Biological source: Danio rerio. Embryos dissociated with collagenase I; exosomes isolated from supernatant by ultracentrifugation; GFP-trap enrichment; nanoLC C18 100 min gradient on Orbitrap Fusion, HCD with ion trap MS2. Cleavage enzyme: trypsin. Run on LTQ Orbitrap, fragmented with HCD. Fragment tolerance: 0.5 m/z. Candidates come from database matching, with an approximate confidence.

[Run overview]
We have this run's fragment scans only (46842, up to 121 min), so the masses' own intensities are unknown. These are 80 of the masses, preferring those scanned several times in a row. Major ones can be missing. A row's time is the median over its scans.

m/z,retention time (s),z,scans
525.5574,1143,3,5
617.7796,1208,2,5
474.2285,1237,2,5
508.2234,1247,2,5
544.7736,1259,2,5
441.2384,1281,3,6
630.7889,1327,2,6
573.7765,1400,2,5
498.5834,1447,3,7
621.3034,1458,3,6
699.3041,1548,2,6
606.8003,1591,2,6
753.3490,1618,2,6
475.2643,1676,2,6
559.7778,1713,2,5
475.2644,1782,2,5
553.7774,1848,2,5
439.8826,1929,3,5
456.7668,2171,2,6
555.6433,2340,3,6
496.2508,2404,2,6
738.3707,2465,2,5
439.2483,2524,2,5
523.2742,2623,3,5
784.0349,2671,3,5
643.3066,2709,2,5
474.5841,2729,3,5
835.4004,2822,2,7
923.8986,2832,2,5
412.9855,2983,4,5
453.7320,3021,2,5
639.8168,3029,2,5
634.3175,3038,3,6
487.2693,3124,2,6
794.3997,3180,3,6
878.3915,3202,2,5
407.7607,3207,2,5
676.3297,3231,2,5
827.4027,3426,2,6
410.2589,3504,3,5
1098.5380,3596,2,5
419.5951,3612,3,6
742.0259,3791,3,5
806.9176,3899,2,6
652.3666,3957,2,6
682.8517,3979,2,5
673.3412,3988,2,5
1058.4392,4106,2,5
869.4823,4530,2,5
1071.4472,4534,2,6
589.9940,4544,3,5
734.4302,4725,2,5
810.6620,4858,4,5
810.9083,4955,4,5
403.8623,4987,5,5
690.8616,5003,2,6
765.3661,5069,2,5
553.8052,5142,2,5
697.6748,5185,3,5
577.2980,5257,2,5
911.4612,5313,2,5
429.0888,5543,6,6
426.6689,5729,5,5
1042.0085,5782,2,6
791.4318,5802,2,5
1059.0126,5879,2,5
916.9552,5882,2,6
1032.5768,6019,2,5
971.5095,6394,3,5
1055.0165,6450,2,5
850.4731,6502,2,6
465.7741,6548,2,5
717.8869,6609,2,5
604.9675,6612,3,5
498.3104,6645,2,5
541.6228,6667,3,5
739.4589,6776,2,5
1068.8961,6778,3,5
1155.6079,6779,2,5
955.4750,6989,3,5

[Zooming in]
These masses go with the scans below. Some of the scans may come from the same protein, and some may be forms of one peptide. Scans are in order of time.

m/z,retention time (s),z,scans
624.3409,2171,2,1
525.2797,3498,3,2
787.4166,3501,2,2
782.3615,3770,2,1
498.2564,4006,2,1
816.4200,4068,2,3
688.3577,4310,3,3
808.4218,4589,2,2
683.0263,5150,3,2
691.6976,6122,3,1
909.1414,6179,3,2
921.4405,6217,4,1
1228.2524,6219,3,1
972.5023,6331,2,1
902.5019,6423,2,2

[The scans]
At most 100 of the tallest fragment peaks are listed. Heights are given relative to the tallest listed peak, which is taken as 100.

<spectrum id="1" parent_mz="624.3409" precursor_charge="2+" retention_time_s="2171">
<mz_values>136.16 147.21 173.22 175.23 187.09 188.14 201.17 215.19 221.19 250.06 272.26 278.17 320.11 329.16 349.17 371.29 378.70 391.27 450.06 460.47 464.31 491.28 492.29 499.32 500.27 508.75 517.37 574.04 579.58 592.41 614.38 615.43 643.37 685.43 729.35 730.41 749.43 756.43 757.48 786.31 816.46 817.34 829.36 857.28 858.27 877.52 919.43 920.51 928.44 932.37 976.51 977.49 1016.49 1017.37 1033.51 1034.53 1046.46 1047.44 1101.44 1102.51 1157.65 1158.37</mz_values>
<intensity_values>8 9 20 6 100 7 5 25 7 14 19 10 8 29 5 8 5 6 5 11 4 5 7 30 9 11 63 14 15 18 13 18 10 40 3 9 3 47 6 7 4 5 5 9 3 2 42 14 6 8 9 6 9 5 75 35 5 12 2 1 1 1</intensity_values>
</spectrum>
What it could be:
1. TINYAADKVPR (99%)
Source protein: Apolipoprotein Bb, tandem duplicate 1 isoform X1 (apobb.1, A0A8M2B7H0)
Assignments:
187.09	a2
1033.51	y9
517.37	y9 2+
756.43	y7
919.43	y8
685.43	y6
1034.53	y9 isotope
499.32	y4
329.16	b3
215.19	b2
272.26	y2
615.43	precursor-H2O 2+
920.51	y8 isotope
574.04	y10 2+
614.38	y5
460.47	y8 2+
1016.49	y9-NH3
500.27	y4 isotope
976.51	b9
136.16	Y immonium
371.29	y3
492.29	b4
175.23	y1
977.49	b9 isotope
757.48	y7 isotope
378.70	y7 2+
1017.37	y9-NH3 isotope
464.31	a4
749.43	b7
877.52	b8

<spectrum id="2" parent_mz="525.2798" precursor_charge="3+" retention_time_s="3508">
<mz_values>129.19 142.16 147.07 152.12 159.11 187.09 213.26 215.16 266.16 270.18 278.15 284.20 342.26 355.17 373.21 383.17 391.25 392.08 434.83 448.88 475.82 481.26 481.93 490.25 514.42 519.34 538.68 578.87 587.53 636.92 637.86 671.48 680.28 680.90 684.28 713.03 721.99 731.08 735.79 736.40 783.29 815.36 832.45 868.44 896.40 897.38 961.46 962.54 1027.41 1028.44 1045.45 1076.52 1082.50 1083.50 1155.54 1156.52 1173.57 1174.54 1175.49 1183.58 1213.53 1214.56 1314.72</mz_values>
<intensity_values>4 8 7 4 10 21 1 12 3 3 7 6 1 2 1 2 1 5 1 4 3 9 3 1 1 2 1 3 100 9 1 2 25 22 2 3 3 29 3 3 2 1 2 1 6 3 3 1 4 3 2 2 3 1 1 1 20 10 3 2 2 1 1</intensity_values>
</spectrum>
What it could be:
1. LTSVPDEGREVLMK (99%)
Source protein: Apolipoprotein Bb, tandem duplicate 1 isoform X1 (apobb.1, A0A8M2B7H0)
Assignments:
587.53	y10 2+
731.08	y13 2+
680.28	y12 2+
187.09	a2
1173.57	y10
215.16	b2
1174.54	y10 isotope
481.26	y8 2+
636.92	y11 2+
278.15	y2
147.07	y1
284.20	b3-H2O
129.19	y1-H2O
721.99	y13-H2O 2+
961.46	y8
519.34	precursor-H2O 3+
1076.52	y9
832.45	y7
1183.58	b11
962.54	y8 isotope

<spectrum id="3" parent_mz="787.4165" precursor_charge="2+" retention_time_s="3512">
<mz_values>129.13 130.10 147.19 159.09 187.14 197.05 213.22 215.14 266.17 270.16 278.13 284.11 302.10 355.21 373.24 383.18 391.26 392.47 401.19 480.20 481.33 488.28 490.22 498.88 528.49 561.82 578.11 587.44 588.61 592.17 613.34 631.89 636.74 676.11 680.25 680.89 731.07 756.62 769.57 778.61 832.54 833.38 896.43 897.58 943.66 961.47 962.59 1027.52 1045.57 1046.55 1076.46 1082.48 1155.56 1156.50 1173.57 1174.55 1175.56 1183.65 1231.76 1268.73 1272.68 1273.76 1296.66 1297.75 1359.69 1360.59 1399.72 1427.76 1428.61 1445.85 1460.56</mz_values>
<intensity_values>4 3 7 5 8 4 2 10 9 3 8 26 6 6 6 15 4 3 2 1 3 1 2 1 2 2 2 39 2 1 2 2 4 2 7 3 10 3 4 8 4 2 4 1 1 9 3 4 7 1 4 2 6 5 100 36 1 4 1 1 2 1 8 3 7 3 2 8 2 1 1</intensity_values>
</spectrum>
The same neutral mass as scan 2, at another charge and at about the same time. Recurring here: that scan's y7, y8, y9, y10, y10 2+, y11 2+, y12 2+ and y13 2+.
What it could be:
1. LTSVPDEGREVLMK (99%)
Source protein: Apolipoprotein Bb, tandem duplicate 1 isoform X1 (apobb.1, A0A8M2B7H0)
Assignments:
1173.57	y10
587.44	y10 2+
1174.55	y10 isotope
284.11	b3-H2O
383.18	b4-H2O
215.14	b2
731.07	y13 2+
961.47	y8
778.61	precursor-H2O 2+
1296.66	b12
278.13	y2
187.14	a2
1427.76	b13
680.25	y12 2+
1359.69	y12
147.19	y1
302.10	b3
832.54	y7
129.13	y1-H2O
636.74	y11 2+
391.26	y3
1076.46	y9
1183.65	b11
197.05	b2-H2O
1297.75	b12 isotope
962.59	y8 isotope
1360.59	y12 isotope
1399.72	a13
1428.61	b13 isotope
613.34	b6
401.19	b4
833.38	y7 isotope

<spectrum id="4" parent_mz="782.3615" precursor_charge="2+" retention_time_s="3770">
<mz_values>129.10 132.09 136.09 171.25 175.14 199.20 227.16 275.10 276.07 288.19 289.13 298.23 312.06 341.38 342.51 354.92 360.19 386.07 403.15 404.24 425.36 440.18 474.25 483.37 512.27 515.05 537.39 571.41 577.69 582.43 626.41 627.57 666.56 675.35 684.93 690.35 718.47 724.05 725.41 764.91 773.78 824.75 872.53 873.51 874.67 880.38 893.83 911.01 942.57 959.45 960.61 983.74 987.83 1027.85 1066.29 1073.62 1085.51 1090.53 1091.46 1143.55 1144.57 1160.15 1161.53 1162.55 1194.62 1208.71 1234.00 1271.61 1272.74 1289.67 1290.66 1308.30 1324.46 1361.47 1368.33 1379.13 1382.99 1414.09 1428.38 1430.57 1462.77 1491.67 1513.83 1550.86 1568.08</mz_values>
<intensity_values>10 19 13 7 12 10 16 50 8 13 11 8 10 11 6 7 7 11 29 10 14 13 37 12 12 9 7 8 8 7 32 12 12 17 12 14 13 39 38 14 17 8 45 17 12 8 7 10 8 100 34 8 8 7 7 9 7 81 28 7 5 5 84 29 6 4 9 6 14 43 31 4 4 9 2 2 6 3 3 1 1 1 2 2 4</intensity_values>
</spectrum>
What it could be:
1. NC[+57.0215]QAMSFVNSHLR (99%)
Source protein: Apolipoprotein Bb, tandem duplicate 1 isoform X1 (apobb.1, A0A8M2B7H0)
Assignments:
959.45	y8
1161.53	y10
1090.53	y9
275.10	b2
872.53	y7
1289.67	y11
725.41	y6
474.25	b4
960.61	y8 isotope
626.41	y5
1290.66	y11 isotope
1162.55	y10 isotope
403.15	b3
1091.46	y9 isotope
873.51	y7 isotope
425.36	y3
288.19	y2
512.27	y4
175.14	y1
627.57	y5 isotope
386.07	b3-NH3
404.24	b3 isotope
1073.62	y9-NH3
942.57	y8-NH3
1143.55	y10-H2O
1271.61	y11-H2O

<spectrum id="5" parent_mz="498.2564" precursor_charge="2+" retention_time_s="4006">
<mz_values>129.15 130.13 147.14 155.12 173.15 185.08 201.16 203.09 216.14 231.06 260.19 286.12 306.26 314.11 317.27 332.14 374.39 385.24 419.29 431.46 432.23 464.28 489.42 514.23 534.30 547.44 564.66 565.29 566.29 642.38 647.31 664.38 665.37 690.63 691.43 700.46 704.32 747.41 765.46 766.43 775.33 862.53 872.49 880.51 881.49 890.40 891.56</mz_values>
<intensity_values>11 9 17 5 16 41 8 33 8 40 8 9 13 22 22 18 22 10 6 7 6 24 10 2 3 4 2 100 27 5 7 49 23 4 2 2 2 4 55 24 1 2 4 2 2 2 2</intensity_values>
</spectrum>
What it could be:
1. DDTVTFGLK (99%)
Source protein: Apolipoprotein Bb, tandem duplicate 1 isoform X1 (apobb.1, A0A8M2B7H0)
Assignments:
565.29	y5
765.46	y7
664.38	y6
231.06	b2
203.09	a2
566.29	y5 isotope
464.28	y4
766.43	y7 isotope
665.37	y6 isotope
314.11	b3-H2O
317.27	y3
374.39	y7-H2O 2+
332.14	b3
147.14	y1
129.15	y1-H2O
489.42	precursor-H2O 2+
260.19	y2
647.31	y6-NH3
547.44	y5-H2O
747.41	y7-H2O
862.53	y8-H2O
514.23	b5-H2O
880.51	y8

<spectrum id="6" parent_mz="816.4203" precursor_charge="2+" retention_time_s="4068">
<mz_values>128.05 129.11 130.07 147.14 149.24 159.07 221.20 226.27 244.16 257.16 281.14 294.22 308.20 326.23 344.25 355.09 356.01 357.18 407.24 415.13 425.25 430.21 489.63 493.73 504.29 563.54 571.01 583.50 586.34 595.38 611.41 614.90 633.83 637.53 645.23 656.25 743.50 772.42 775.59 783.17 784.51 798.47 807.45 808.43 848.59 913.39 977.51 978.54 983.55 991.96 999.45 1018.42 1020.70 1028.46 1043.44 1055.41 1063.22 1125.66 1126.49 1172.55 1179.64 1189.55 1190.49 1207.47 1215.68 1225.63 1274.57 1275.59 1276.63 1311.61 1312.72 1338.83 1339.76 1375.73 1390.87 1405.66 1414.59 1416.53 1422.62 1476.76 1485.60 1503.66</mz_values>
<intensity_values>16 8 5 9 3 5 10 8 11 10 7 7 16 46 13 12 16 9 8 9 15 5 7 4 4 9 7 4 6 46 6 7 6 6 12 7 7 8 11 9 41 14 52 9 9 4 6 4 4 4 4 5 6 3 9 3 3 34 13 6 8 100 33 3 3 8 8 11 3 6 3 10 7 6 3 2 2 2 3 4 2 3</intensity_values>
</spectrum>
What it could be:
1. [+42.0106]-LTSVPDEGREVLM[+15.9949]K (90%)
Source protein: Apolipoprotein Bb, tandem duplicate 1 isoform X1 (apobb.1, A0A8M2B7H0)
Assignments:
1189.55	y10
807.45	precursor-H2O 2+
326.23	b3-H2O
595.38	y10 2+
784.51	b7
1190.49	y10 isotope
128.05	a1
425.25	b4-H2O
344.25	b3
645.23	y11 2+
1338.83	b12
257.16	b2
415.13	a4
848.59	y7
147.14	y1
1225.63	b11
407.24	y3
1339.76	b12 isotope
294.22	y2
1172.55	y10-NH3
637.53	b6-H2O
977.51	y8
1375.73	y12
978.54	y8 isotope
1476.76	y13
1485.60	b13

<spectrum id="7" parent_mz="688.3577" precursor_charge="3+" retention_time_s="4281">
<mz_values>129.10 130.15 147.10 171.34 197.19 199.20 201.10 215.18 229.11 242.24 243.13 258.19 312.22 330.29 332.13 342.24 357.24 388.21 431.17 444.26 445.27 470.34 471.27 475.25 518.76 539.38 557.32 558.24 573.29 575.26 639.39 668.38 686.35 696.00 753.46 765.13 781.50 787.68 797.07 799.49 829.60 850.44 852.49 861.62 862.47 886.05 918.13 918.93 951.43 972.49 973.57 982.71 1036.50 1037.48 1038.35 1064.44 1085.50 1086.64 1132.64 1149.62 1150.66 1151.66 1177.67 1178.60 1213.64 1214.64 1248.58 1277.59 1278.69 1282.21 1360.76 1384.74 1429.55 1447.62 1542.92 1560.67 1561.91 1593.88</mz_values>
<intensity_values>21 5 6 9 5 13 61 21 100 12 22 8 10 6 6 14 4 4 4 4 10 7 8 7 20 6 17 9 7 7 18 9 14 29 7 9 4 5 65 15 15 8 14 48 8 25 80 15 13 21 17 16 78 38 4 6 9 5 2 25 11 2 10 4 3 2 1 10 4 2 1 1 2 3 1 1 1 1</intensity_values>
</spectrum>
What it could be:
1. VELESDIKLPEM[+15.9949]TSSIQK (99%)
Source protein: Apolipoprotein Bb, tandem duplicate 1 isoform X1 (apobb.1, A0A8M2B7H0)
Assignments:
229.11	b2
918.13	y16 2+
1036.50	y9
797.07	y14 2+
201.10	a2
861.62	y15 2+
1037.48	y9 isotope
696.00	y12 2+
1149.62	y10
886.05	b16-H2O 2+
129.10	y1-H2O
518.76	y9 2+
639.39	y11 2+
982.71	y17 2+
829.60	b15-H2O 2+
342.24	b3
852.49	y15-H2O 2+
1150.66	y10 isotope
1277.59	y11
258.19	y2-NH3
471.27	b4
753.46	y13 2+
475.25	y4
470.34	y8 2+
575.26	y10 2+
332.13	y6 2+
147.10	y1
388.21	y3
1278.69	y11 isotope
1132.64	y10-NH3

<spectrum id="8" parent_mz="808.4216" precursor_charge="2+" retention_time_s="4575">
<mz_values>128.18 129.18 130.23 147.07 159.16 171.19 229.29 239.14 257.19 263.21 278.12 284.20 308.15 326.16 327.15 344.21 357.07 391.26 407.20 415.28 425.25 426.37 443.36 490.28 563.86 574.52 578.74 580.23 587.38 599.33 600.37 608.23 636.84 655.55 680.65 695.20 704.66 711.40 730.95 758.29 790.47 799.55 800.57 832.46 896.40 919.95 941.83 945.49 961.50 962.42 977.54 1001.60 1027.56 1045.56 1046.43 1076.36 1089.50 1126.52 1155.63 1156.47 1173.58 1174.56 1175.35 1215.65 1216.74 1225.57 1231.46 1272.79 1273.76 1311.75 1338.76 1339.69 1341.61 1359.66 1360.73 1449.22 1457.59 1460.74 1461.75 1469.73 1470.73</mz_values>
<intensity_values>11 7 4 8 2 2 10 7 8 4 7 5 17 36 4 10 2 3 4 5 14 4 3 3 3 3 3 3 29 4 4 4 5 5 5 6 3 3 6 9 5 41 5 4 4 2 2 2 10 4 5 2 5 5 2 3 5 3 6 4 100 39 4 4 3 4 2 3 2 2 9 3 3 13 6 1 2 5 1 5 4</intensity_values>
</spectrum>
Against scan 6, this peptide measures about 16.00 Da lighter. Shared peaks include that scan's b2, b3, b11, b12 and y1. Shifted by that mass: scan 6's b13 to 1469.73, y2 to 278.12, y3 to 391.26, y7 to 832.46, y8 to 961.50.
What it could be:
1. [+42.0106]-LTSVPDEGREVLMK (85%)
Source protein: Apolipoprotein Bb, tandem duplicate 1 isoform X1 (apobb.1, A0A8M2B7H0)
Assignments:
1173.58	y10
799.55	precursor-H2O 2+
1174.56	y10 isotope
326.16	b3-H2O
587.38	y10 2+
425.25	b4-H2O
1359.66	y12
128.18	a1
961.50	y8
229.29	a2
344.21	b3
1338.76	b12
758.29	y6-NH3
147.07	y1
257.19	b2
239.14	b2-H2O
278.12	y2
1360.73	y12 isotope
730.95	y13 2+
1155.63	y10-H2O
1460.74	y13
1469.73	b13
415.28	a4
636.84	y11 2+
962.42	y8 isotope
426.37	b4-H2O isotope
1470.73	b13 isotope
1225.57	b11
832.46	y7
1126.52	b10
443.36	b4
1339.69	b12 isotope
1272.79	y11
391.26	y3
1341.61	y12-H2O
490.28	y4
1273.76	y11 isotope
1461.75	y13 isotope

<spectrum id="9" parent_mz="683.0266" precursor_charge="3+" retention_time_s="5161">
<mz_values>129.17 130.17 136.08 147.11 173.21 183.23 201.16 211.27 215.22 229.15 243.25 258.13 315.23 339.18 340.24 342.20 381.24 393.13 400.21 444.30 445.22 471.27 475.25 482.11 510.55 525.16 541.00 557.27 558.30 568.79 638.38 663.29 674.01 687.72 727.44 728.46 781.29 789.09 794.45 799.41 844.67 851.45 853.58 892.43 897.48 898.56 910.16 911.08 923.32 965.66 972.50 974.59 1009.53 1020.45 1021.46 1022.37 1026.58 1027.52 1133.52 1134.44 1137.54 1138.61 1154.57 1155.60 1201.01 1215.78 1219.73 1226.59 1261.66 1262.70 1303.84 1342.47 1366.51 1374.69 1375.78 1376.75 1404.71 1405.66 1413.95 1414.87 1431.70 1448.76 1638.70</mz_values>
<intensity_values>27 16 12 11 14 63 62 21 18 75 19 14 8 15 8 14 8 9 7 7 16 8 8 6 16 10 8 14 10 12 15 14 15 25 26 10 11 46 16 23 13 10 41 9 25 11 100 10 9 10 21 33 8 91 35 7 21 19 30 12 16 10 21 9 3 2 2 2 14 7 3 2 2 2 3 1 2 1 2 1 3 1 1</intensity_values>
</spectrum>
Against scan 7, the neutral mass is about 15.99 Da lighter. Recurring here: scan 7's b2, b3, b4, y1 and y4. Shifted by that mass, divided by the ion's charge: scan 7's y9 to 1020.45, y9 2+ to 510.55, y10 to 1133.52, y11 to 1261.66, y12 2+ to 687.72.
What it could be:
1. VELESDIKLPEMTSSIQK (99%)
Source protein: Apolipoprotein Bb, tandem duplicate 1 isoform X1 (apobb.1, A0A8M2B7H0)
Assignments:
910.16	y16 2+
1020.45	y9
229.15	b2
201.16	a2
789.09	y14 2+
853.58	y15 2+
1021.46	y9 isotope
974.59	y17 2+
1133.52	y10
687.72	y12 2+
897.48	b8-NH3
794.45	y7
510.55	y9 2+
663.29	y6
258.13	y2-NH3
342.20	b3
1261.66	y11
1134.44	y10 isotope
898.56	b8-NH3 isotope
147.11	y1
965.66	y17-H2O 2+
923.32	y8
475.25	y4
1009.53	b9-H2O
471.27	b4
1262.70	y11 isotope
1374.69	y12

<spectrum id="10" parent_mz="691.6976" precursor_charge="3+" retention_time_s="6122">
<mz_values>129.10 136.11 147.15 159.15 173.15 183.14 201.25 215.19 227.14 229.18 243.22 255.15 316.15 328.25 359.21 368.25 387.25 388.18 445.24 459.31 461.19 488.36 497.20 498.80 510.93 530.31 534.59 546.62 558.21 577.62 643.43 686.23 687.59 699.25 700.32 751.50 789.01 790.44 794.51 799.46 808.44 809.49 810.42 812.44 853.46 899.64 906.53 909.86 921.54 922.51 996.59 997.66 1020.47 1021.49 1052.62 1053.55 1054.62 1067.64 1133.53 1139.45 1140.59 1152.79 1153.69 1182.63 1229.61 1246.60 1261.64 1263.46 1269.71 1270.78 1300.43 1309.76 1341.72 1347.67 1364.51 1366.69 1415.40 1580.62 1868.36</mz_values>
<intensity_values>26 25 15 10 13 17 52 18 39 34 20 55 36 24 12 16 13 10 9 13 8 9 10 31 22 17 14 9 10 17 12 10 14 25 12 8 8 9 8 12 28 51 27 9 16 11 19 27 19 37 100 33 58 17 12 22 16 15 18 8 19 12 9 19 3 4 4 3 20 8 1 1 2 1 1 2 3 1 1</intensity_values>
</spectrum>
Compared with scan 9, this peptide measures about 26.01 Da heavier. Shared peaks include that scan's y7, y9, y9 2+, y10, y11, y14 2+, y15 2+ and y16 2+. Shifted by that mass: that scan's b2 to 255.15, b3 to 368.25, b4 to 497.20.
What it could be:
1. [+26.0157]-VELESDIKLPEMTSSIQK (90%)
Source protein: Apolipoprotein Bb, tandem duplicate 1 isoform X1 (apobb.1, A0A8M2B7H0)
Assignments:
1020.47	y9
255.15	b2
227.14	a2
922.51	b8-H2O
909.86	y16 2+
129.10	y1-H2O
699.25	b6
510.93	y9 2+
1053.55	b9
1133.53	y10
1021.49	y9 isotope
853.46	y15 2+
1054.62	b9 isotope
368.25	b3
147.15	y1
700.32	b6 isotope
497.20	b4
812.44	b7
794.51	y7
789.01	y14 2+
1261.64	y11

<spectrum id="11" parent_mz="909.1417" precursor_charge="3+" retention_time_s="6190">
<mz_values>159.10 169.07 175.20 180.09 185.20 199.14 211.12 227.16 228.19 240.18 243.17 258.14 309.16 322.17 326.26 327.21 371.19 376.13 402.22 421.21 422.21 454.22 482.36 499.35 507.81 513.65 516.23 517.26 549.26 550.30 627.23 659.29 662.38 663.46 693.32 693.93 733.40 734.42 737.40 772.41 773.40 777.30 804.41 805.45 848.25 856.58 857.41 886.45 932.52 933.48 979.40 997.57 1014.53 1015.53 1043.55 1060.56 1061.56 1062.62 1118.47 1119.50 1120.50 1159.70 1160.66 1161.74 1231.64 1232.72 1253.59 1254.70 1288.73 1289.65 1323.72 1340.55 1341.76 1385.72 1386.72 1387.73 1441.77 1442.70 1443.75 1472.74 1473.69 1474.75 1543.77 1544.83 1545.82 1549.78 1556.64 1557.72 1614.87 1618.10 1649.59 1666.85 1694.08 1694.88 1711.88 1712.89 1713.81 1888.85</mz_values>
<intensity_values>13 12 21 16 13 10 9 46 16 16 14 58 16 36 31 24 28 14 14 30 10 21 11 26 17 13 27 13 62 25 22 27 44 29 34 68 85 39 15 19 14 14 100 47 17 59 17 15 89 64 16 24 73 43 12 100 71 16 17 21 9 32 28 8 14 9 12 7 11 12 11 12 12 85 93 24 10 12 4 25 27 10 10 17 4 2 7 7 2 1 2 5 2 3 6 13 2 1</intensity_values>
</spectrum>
What it could be:
1. SAVIQC[+57.0215]INQPAASPEVQQAAIQVFR (99%)
Source protein: Apolipoprotein Bb, tandem duplicate 1 isoform X1 (apobb.1, A0A8M2B7H0)
Assignments:
804.41	y7
1060.56	y9
932.52	y8
1385.72	y12
733.40	y6
1014.53	b9
1061.56	y9 isotope
933.48	y8 isotope
549.26	y4
856.58	y16 2+
258.14	b3
805.45	y7 isotope
662.38	y5
1015.53	b9 isotope
734.42	y6 isotope
322.17	y2
693.32	y12 2+
1159.70	y10
421.21	y3
1160.66	y10 isotope
371.19	b4
659.29	b6
1473.69	y13 isotope
499.35	b5
1472.74	y13
550.30	y4 isotope
627.23	b12 2+
175.20	y1
772.41	b7 or y14 2+
507.81	b9 2+
240.18	b3-H2O
886.45	b8
159.10	b2
1253.59	b12
1043.55	y9-NH3
1340.55	b13
1288.73	y11
1543.77	y14
422.21	y3 isotope
211.12	y3 2+
1254.70	b12 isotope
1711.88	y16
1694.88	y16-NH3
1549.78	b15-NH3
1614.87	y15

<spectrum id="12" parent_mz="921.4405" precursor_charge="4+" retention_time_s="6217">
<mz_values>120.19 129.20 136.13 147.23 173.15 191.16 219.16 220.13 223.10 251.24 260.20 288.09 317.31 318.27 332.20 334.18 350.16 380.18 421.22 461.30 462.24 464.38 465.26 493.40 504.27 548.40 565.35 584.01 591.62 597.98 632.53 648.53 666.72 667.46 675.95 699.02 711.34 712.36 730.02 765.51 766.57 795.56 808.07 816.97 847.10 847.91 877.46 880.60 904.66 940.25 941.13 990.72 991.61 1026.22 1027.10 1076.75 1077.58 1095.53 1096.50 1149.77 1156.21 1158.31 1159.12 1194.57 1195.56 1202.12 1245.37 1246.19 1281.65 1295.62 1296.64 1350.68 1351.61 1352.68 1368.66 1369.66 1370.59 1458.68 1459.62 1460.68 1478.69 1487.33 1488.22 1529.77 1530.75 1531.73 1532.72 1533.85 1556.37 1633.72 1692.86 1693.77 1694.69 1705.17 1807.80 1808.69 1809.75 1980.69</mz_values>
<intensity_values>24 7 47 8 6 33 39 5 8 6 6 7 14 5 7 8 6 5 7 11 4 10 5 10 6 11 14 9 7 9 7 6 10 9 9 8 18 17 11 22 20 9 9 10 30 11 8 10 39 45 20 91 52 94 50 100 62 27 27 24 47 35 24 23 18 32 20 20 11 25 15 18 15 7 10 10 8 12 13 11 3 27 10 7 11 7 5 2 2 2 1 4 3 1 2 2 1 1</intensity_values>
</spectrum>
Against scan 5, this peptide measures about 2687.23 Da heavier. Shared peaks include that scan's y1, y2, y3, y4, y5 and y8.
What it could be:
1. FAIEIHPTGEVSSYTATADYAYDGKDDTVTFGLK (99%)
Source protein: Apolipoprotein Bb, tandem duplicate 1 isoform X1 (apobb.1, A0A8M2B7H0)
Assignments:
1076.75	y20 2+
1026.22	y19 2+
990.72	y18 2+
136.13	Y immonium
940.25	y17 2+
219.16	b2
904.66	y16 2+
1158.31	y21 2+
191.16	a2
847.10	y15 2+
1095.53	b10
1295.62	y12
1194.57	b11 or b22 2+
765.51	y7 or y14 2+
1245.37	y23 2+
1350.68	b13-H2O
711.34	b6
1296.64	y12 isotope
1351.61	b13-H2O isotope
565.35	y5
317.31	y3
1459.62	b27 2+
1458.68	y13
461.30	b4
1281.65	b12
730.02	y13 2+
548.40	b10 2+
1368.66	b13
816.97	b15 2+
464.38	y4
1369.66	b13 isotope
880.60	y8
597.98	b11 2+
147.23	y1
1529.77	y14
129.20	y1-H2O
332.20	b3
648.53	y12 2+
260.20	y2
462.24	b4 isotope
1807.80	y16
1808.69	y16 isotope
1692.86	y15

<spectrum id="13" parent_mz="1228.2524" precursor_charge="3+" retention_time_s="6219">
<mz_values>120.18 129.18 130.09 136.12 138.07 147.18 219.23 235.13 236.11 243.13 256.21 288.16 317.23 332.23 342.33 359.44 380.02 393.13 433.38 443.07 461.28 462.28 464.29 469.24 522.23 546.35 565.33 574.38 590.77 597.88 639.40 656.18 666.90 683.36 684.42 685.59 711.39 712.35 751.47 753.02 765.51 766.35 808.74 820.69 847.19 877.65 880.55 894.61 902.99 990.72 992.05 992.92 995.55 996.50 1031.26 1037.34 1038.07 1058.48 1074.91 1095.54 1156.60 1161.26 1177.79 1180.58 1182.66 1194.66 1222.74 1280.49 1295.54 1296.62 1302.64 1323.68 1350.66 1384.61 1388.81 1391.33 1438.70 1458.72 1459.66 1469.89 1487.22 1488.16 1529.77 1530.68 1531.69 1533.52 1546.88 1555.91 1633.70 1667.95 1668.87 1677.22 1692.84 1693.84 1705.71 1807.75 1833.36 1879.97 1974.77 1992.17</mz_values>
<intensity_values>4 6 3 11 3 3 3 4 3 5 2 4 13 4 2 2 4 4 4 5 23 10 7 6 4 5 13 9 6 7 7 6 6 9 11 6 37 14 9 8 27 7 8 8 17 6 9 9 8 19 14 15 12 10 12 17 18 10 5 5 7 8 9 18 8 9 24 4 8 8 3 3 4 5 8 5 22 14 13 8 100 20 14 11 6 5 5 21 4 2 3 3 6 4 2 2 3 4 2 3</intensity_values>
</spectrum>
Same neutral mass as scan 12, at another charge and at about the same time. Recurring here: that scan's y8, y12, y13, y14, y15, y15 2+, y16 and y18 2+.
What it could be:
1. FAIEIHPTGEVSSYTATADYAYDGKDDTVTFGLK (99%)
Source protein: Apolipoprotein Bb, tandem duplicate 1 isoform X1 (apobb.1, A0A8M2B7H0)
Assignments:
711.39	b6
765.51	y7 or y14 2+
461.28	b4
990.72	y18 2+
1180.58	y11
1037.34	y29 3+
847.19	y15 2+
1458.72	y13
1529.77	y14
712.35	b6 isotope
317.23	y3
565.33	y5
995.55	y9
684.42	y19 3+
136.12	Y immonium
1530.68	y14 isotope
1194.66	b11
574.38	b5
880.55	y8
683.36	a6
1296.62	y12 isotope
1295.54	y12
902.99	b17 2+
597.88	b11 2+
464.29	y4
129.18	y1-H2O
590.77	y11 2+
1692.84	y15
1095.54	b10
243.13	y2-NH3
546.35	a5
1693.84	y15 isotope
332.23	b3
147.18	y1
219.23	b2
1807.75	y16

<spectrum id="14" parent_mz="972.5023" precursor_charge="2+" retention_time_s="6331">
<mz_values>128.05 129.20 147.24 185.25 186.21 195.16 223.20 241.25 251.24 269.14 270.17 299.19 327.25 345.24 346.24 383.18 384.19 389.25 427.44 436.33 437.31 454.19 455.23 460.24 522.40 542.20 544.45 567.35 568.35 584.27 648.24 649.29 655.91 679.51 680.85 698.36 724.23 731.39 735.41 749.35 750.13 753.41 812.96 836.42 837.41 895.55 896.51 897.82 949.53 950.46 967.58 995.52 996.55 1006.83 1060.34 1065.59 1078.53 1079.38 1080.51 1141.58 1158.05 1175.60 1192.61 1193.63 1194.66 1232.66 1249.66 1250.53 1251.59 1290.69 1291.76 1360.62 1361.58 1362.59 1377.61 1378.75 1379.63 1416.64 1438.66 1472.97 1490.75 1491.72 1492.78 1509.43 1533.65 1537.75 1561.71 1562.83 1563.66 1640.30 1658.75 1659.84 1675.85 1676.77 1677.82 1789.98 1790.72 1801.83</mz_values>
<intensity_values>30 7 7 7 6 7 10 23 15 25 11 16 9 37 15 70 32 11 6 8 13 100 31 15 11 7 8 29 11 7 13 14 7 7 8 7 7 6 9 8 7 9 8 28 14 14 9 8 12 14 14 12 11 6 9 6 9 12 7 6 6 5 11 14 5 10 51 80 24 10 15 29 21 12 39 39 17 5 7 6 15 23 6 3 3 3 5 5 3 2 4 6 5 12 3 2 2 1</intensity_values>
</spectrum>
What it could be:
1. [+42.0106]-ILNALQGNEISTSTDPTK (80%)
Source protein: Apolipoprotein Bb, tandem duplicate 1 isoform X1 (apobb.1, A0A8M2B7H0), if the peptide is right
Assignments:
454.19	b4
383.18	b3
1249.66	y12
1378.75	y13 isotope
1377.61	y13
345.24	y3
455.23	b4 isotope
128.05	a1
1360.62	y13-NH3
567.35	b5
836.42	y8
269.14	b2
241.25	a2
1361.58	y13-NH3 isotope
1490.75	y14
251.24	b2-H2O
460.24	y4
837.41	y8 isotope
648.24	y6
437.31	b4-NH3
949.53	y9
995.52	b9
1192.61	y11
568.35	b5 isotope
1232.66	y12-NH3
327.25	y3-H2O
1078.53	y10
735.41	b7-NH3
749.35	y7
436.33	b4-H2O
147.24	y1
731.39	y7-H2O
1561.71	y15
1675.85	y16
1175.60	y11-NH3
1562.83	y15 isotope
1658.75	y16-NH3

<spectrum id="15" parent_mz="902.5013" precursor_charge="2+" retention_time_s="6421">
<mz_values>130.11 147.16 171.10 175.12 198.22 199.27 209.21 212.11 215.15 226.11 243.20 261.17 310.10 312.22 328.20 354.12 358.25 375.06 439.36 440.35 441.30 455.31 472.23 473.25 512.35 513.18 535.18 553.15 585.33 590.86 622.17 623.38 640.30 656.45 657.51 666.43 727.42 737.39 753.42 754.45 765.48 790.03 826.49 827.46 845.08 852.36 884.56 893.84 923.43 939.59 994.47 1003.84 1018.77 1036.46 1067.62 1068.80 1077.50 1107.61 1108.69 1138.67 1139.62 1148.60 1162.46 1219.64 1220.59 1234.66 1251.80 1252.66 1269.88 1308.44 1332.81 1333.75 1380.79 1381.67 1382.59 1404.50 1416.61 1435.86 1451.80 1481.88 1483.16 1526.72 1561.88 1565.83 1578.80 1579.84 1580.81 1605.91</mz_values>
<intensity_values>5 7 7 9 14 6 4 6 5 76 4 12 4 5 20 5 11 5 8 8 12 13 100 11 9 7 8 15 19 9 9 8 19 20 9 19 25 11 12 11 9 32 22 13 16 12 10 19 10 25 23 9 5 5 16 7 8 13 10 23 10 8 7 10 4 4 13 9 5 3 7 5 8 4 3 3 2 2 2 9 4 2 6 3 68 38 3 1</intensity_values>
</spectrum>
What it could be:
1. PQPTELAQLVAALPNNK (99%)
Source protein: Apolipoprotein Bb, tandem duplicate 1 isoform X1 (apobb.1, A0A8M2B7H0)
Assignments:
472.23	y4
226.11	b2
1578.80	y15
1579.84	y15 isotope
790.03	y15 2+
727.42	y7
939.59	y9
1138.67	y11
826.49	y8
656.45	y6
666.43	b6
585.33	y5
893.84	precursor-H2O 2+
845.08	y16-H2O 2+
1067.62	y10
553.15	b5
198.22	a2
827.46	y8 isotope
455.31	y4-NH3
1251.80	y12
261.17	y2
473.25	y4 isotope
737.39	b7
358.25	y3-NH3
1139.62	y11 isotope
1219.64	b12
657.51	y6 isotope
1252.66	y12 isotope
1481.88	y14
1077.50	b10
1380.79	y13
1148.60	b11
535.18	b5-H2O
1332.81	b13
1068.80	y10 isotope
147.16	y1
1561.88	y15-NH3
130.11	y1-NH3
375.06	y3
1333.75	b13 isotope
1234.66	y12-NH3
1220.59	b12 isotope
243.20	y2-H2O
209.21	b2-NH3
1381.67	y13 isotope
1526.72	b15-NH3

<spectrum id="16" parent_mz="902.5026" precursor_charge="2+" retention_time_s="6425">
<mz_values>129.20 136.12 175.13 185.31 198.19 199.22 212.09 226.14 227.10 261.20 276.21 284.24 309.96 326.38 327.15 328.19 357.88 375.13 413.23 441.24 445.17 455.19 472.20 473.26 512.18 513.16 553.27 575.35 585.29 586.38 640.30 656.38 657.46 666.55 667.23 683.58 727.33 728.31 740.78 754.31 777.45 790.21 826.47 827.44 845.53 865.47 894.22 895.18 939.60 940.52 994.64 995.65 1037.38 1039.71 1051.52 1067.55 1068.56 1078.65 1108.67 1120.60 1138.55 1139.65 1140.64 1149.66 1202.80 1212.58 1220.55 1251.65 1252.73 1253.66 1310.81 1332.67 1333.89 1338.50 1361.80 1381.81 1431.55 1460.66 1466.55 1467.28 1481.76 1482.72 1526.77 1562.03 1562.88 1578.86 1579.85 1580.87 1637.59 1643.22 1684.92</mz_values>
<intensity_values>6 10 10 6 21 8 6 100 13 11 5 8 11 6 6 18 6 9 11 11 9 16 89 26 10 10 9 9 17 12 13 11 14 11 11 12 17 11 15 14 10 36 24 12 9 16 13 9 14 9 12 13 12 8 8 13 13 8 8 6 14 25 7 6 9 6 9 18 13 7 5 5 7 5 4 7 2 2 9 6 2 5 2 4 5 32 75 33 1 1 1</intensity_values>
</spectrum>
The same precursor as scan 15 and at about the same time. Shared peaks include scan 15's y8, y9, y10, y11, y12, y14, y15 and y15 2+.
What it could be:
1. PQPTELAQLVAALPNNK (99%)
Source protein: Apolipoprotein Bb, tandem duplicate 1 isoform X1 (apobb.1, A0A8M2B7H0)
Assignments:
226.14	b2
472.20	y4
790.21	y15 2+
1578.86	y15
473.26	y4 isotope
826.47	y8
198.19	a2
1251.65	y12
727.33	y7
585.29	y5
455.19	y4-NH3
865.47	b8
1138.55	y11
939.60	y9
1252.73	y12 isotope
1067.55	y10
827.44	y8 isotope
261.20	y2
656.38	y6
666.55	b6
553.27	b5
375.13	y3
940.52	y9 isotope
129.20	y1-H2O
1332.67	b13
1481.76	y14
1526.77	b15-NH3

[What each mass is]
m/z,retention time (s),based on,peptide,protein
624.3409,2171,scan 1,TINYAADKVPR,apobb.1
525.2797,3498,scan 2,LTSVPDEGREVLMK,apobb.1
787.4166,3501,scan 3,LTSVPDEGREVLMK,apobb.1
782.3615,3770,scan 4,NC[+57.0215]QAMSFVNSHLR,apobb.1
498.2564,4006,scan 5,DDTVTFGLK,apobb.1
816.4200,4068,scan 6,[+42.0106]-LTSVPDEGREVLM[+15.9949]K,apobb.1
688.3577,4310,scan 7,VELESDIKLPEM[+15.9949]TSSIQK,apobb.1
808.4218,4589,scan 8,[+42.0106]-LTSVPDEGREVLMK,apobb.1
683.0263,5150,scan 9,VELESDIKLPEMTSSIQK,apobb.1
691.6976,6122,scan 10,[+26.0157]-VELESDIKLPEMTSSIQK,apobb.1
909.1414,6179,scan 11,SAVIQC[+57.0215]INQPAASPEVQQAAIQVFR,apobb.1
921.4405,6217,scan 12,FAIEIHPTGEVSSYTATADYAYDGKDDTVTFGLK,apobb.1
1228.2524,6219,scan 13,FAIEIHPTGEVSSYTATADYAYDGKDDTVTFGLK,apobb.1
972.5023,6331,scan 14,[+42.0106]-ILNALQGNEISTSTDPTK (uncertain),"apobb.1, if the peptide is right"
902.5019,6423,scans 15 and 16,PQPTELAQLVAALPNNK,apobb.1

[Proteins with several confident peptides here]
- Scans 1, 2, 3, 4, 5, 6, 7, 8, 9, 10, 11, 12, 13, 15 and 16: 8 peptides of Apolipoprotein Bb, tandem duplicate 1 isoform X1 (apobb.1, A0A8M2B7H0). These scans cover residues 489-527, 550-579, 685-695, 969-1002 and 1110-1127 of its 3739 residues. Scan 14 may belong here too.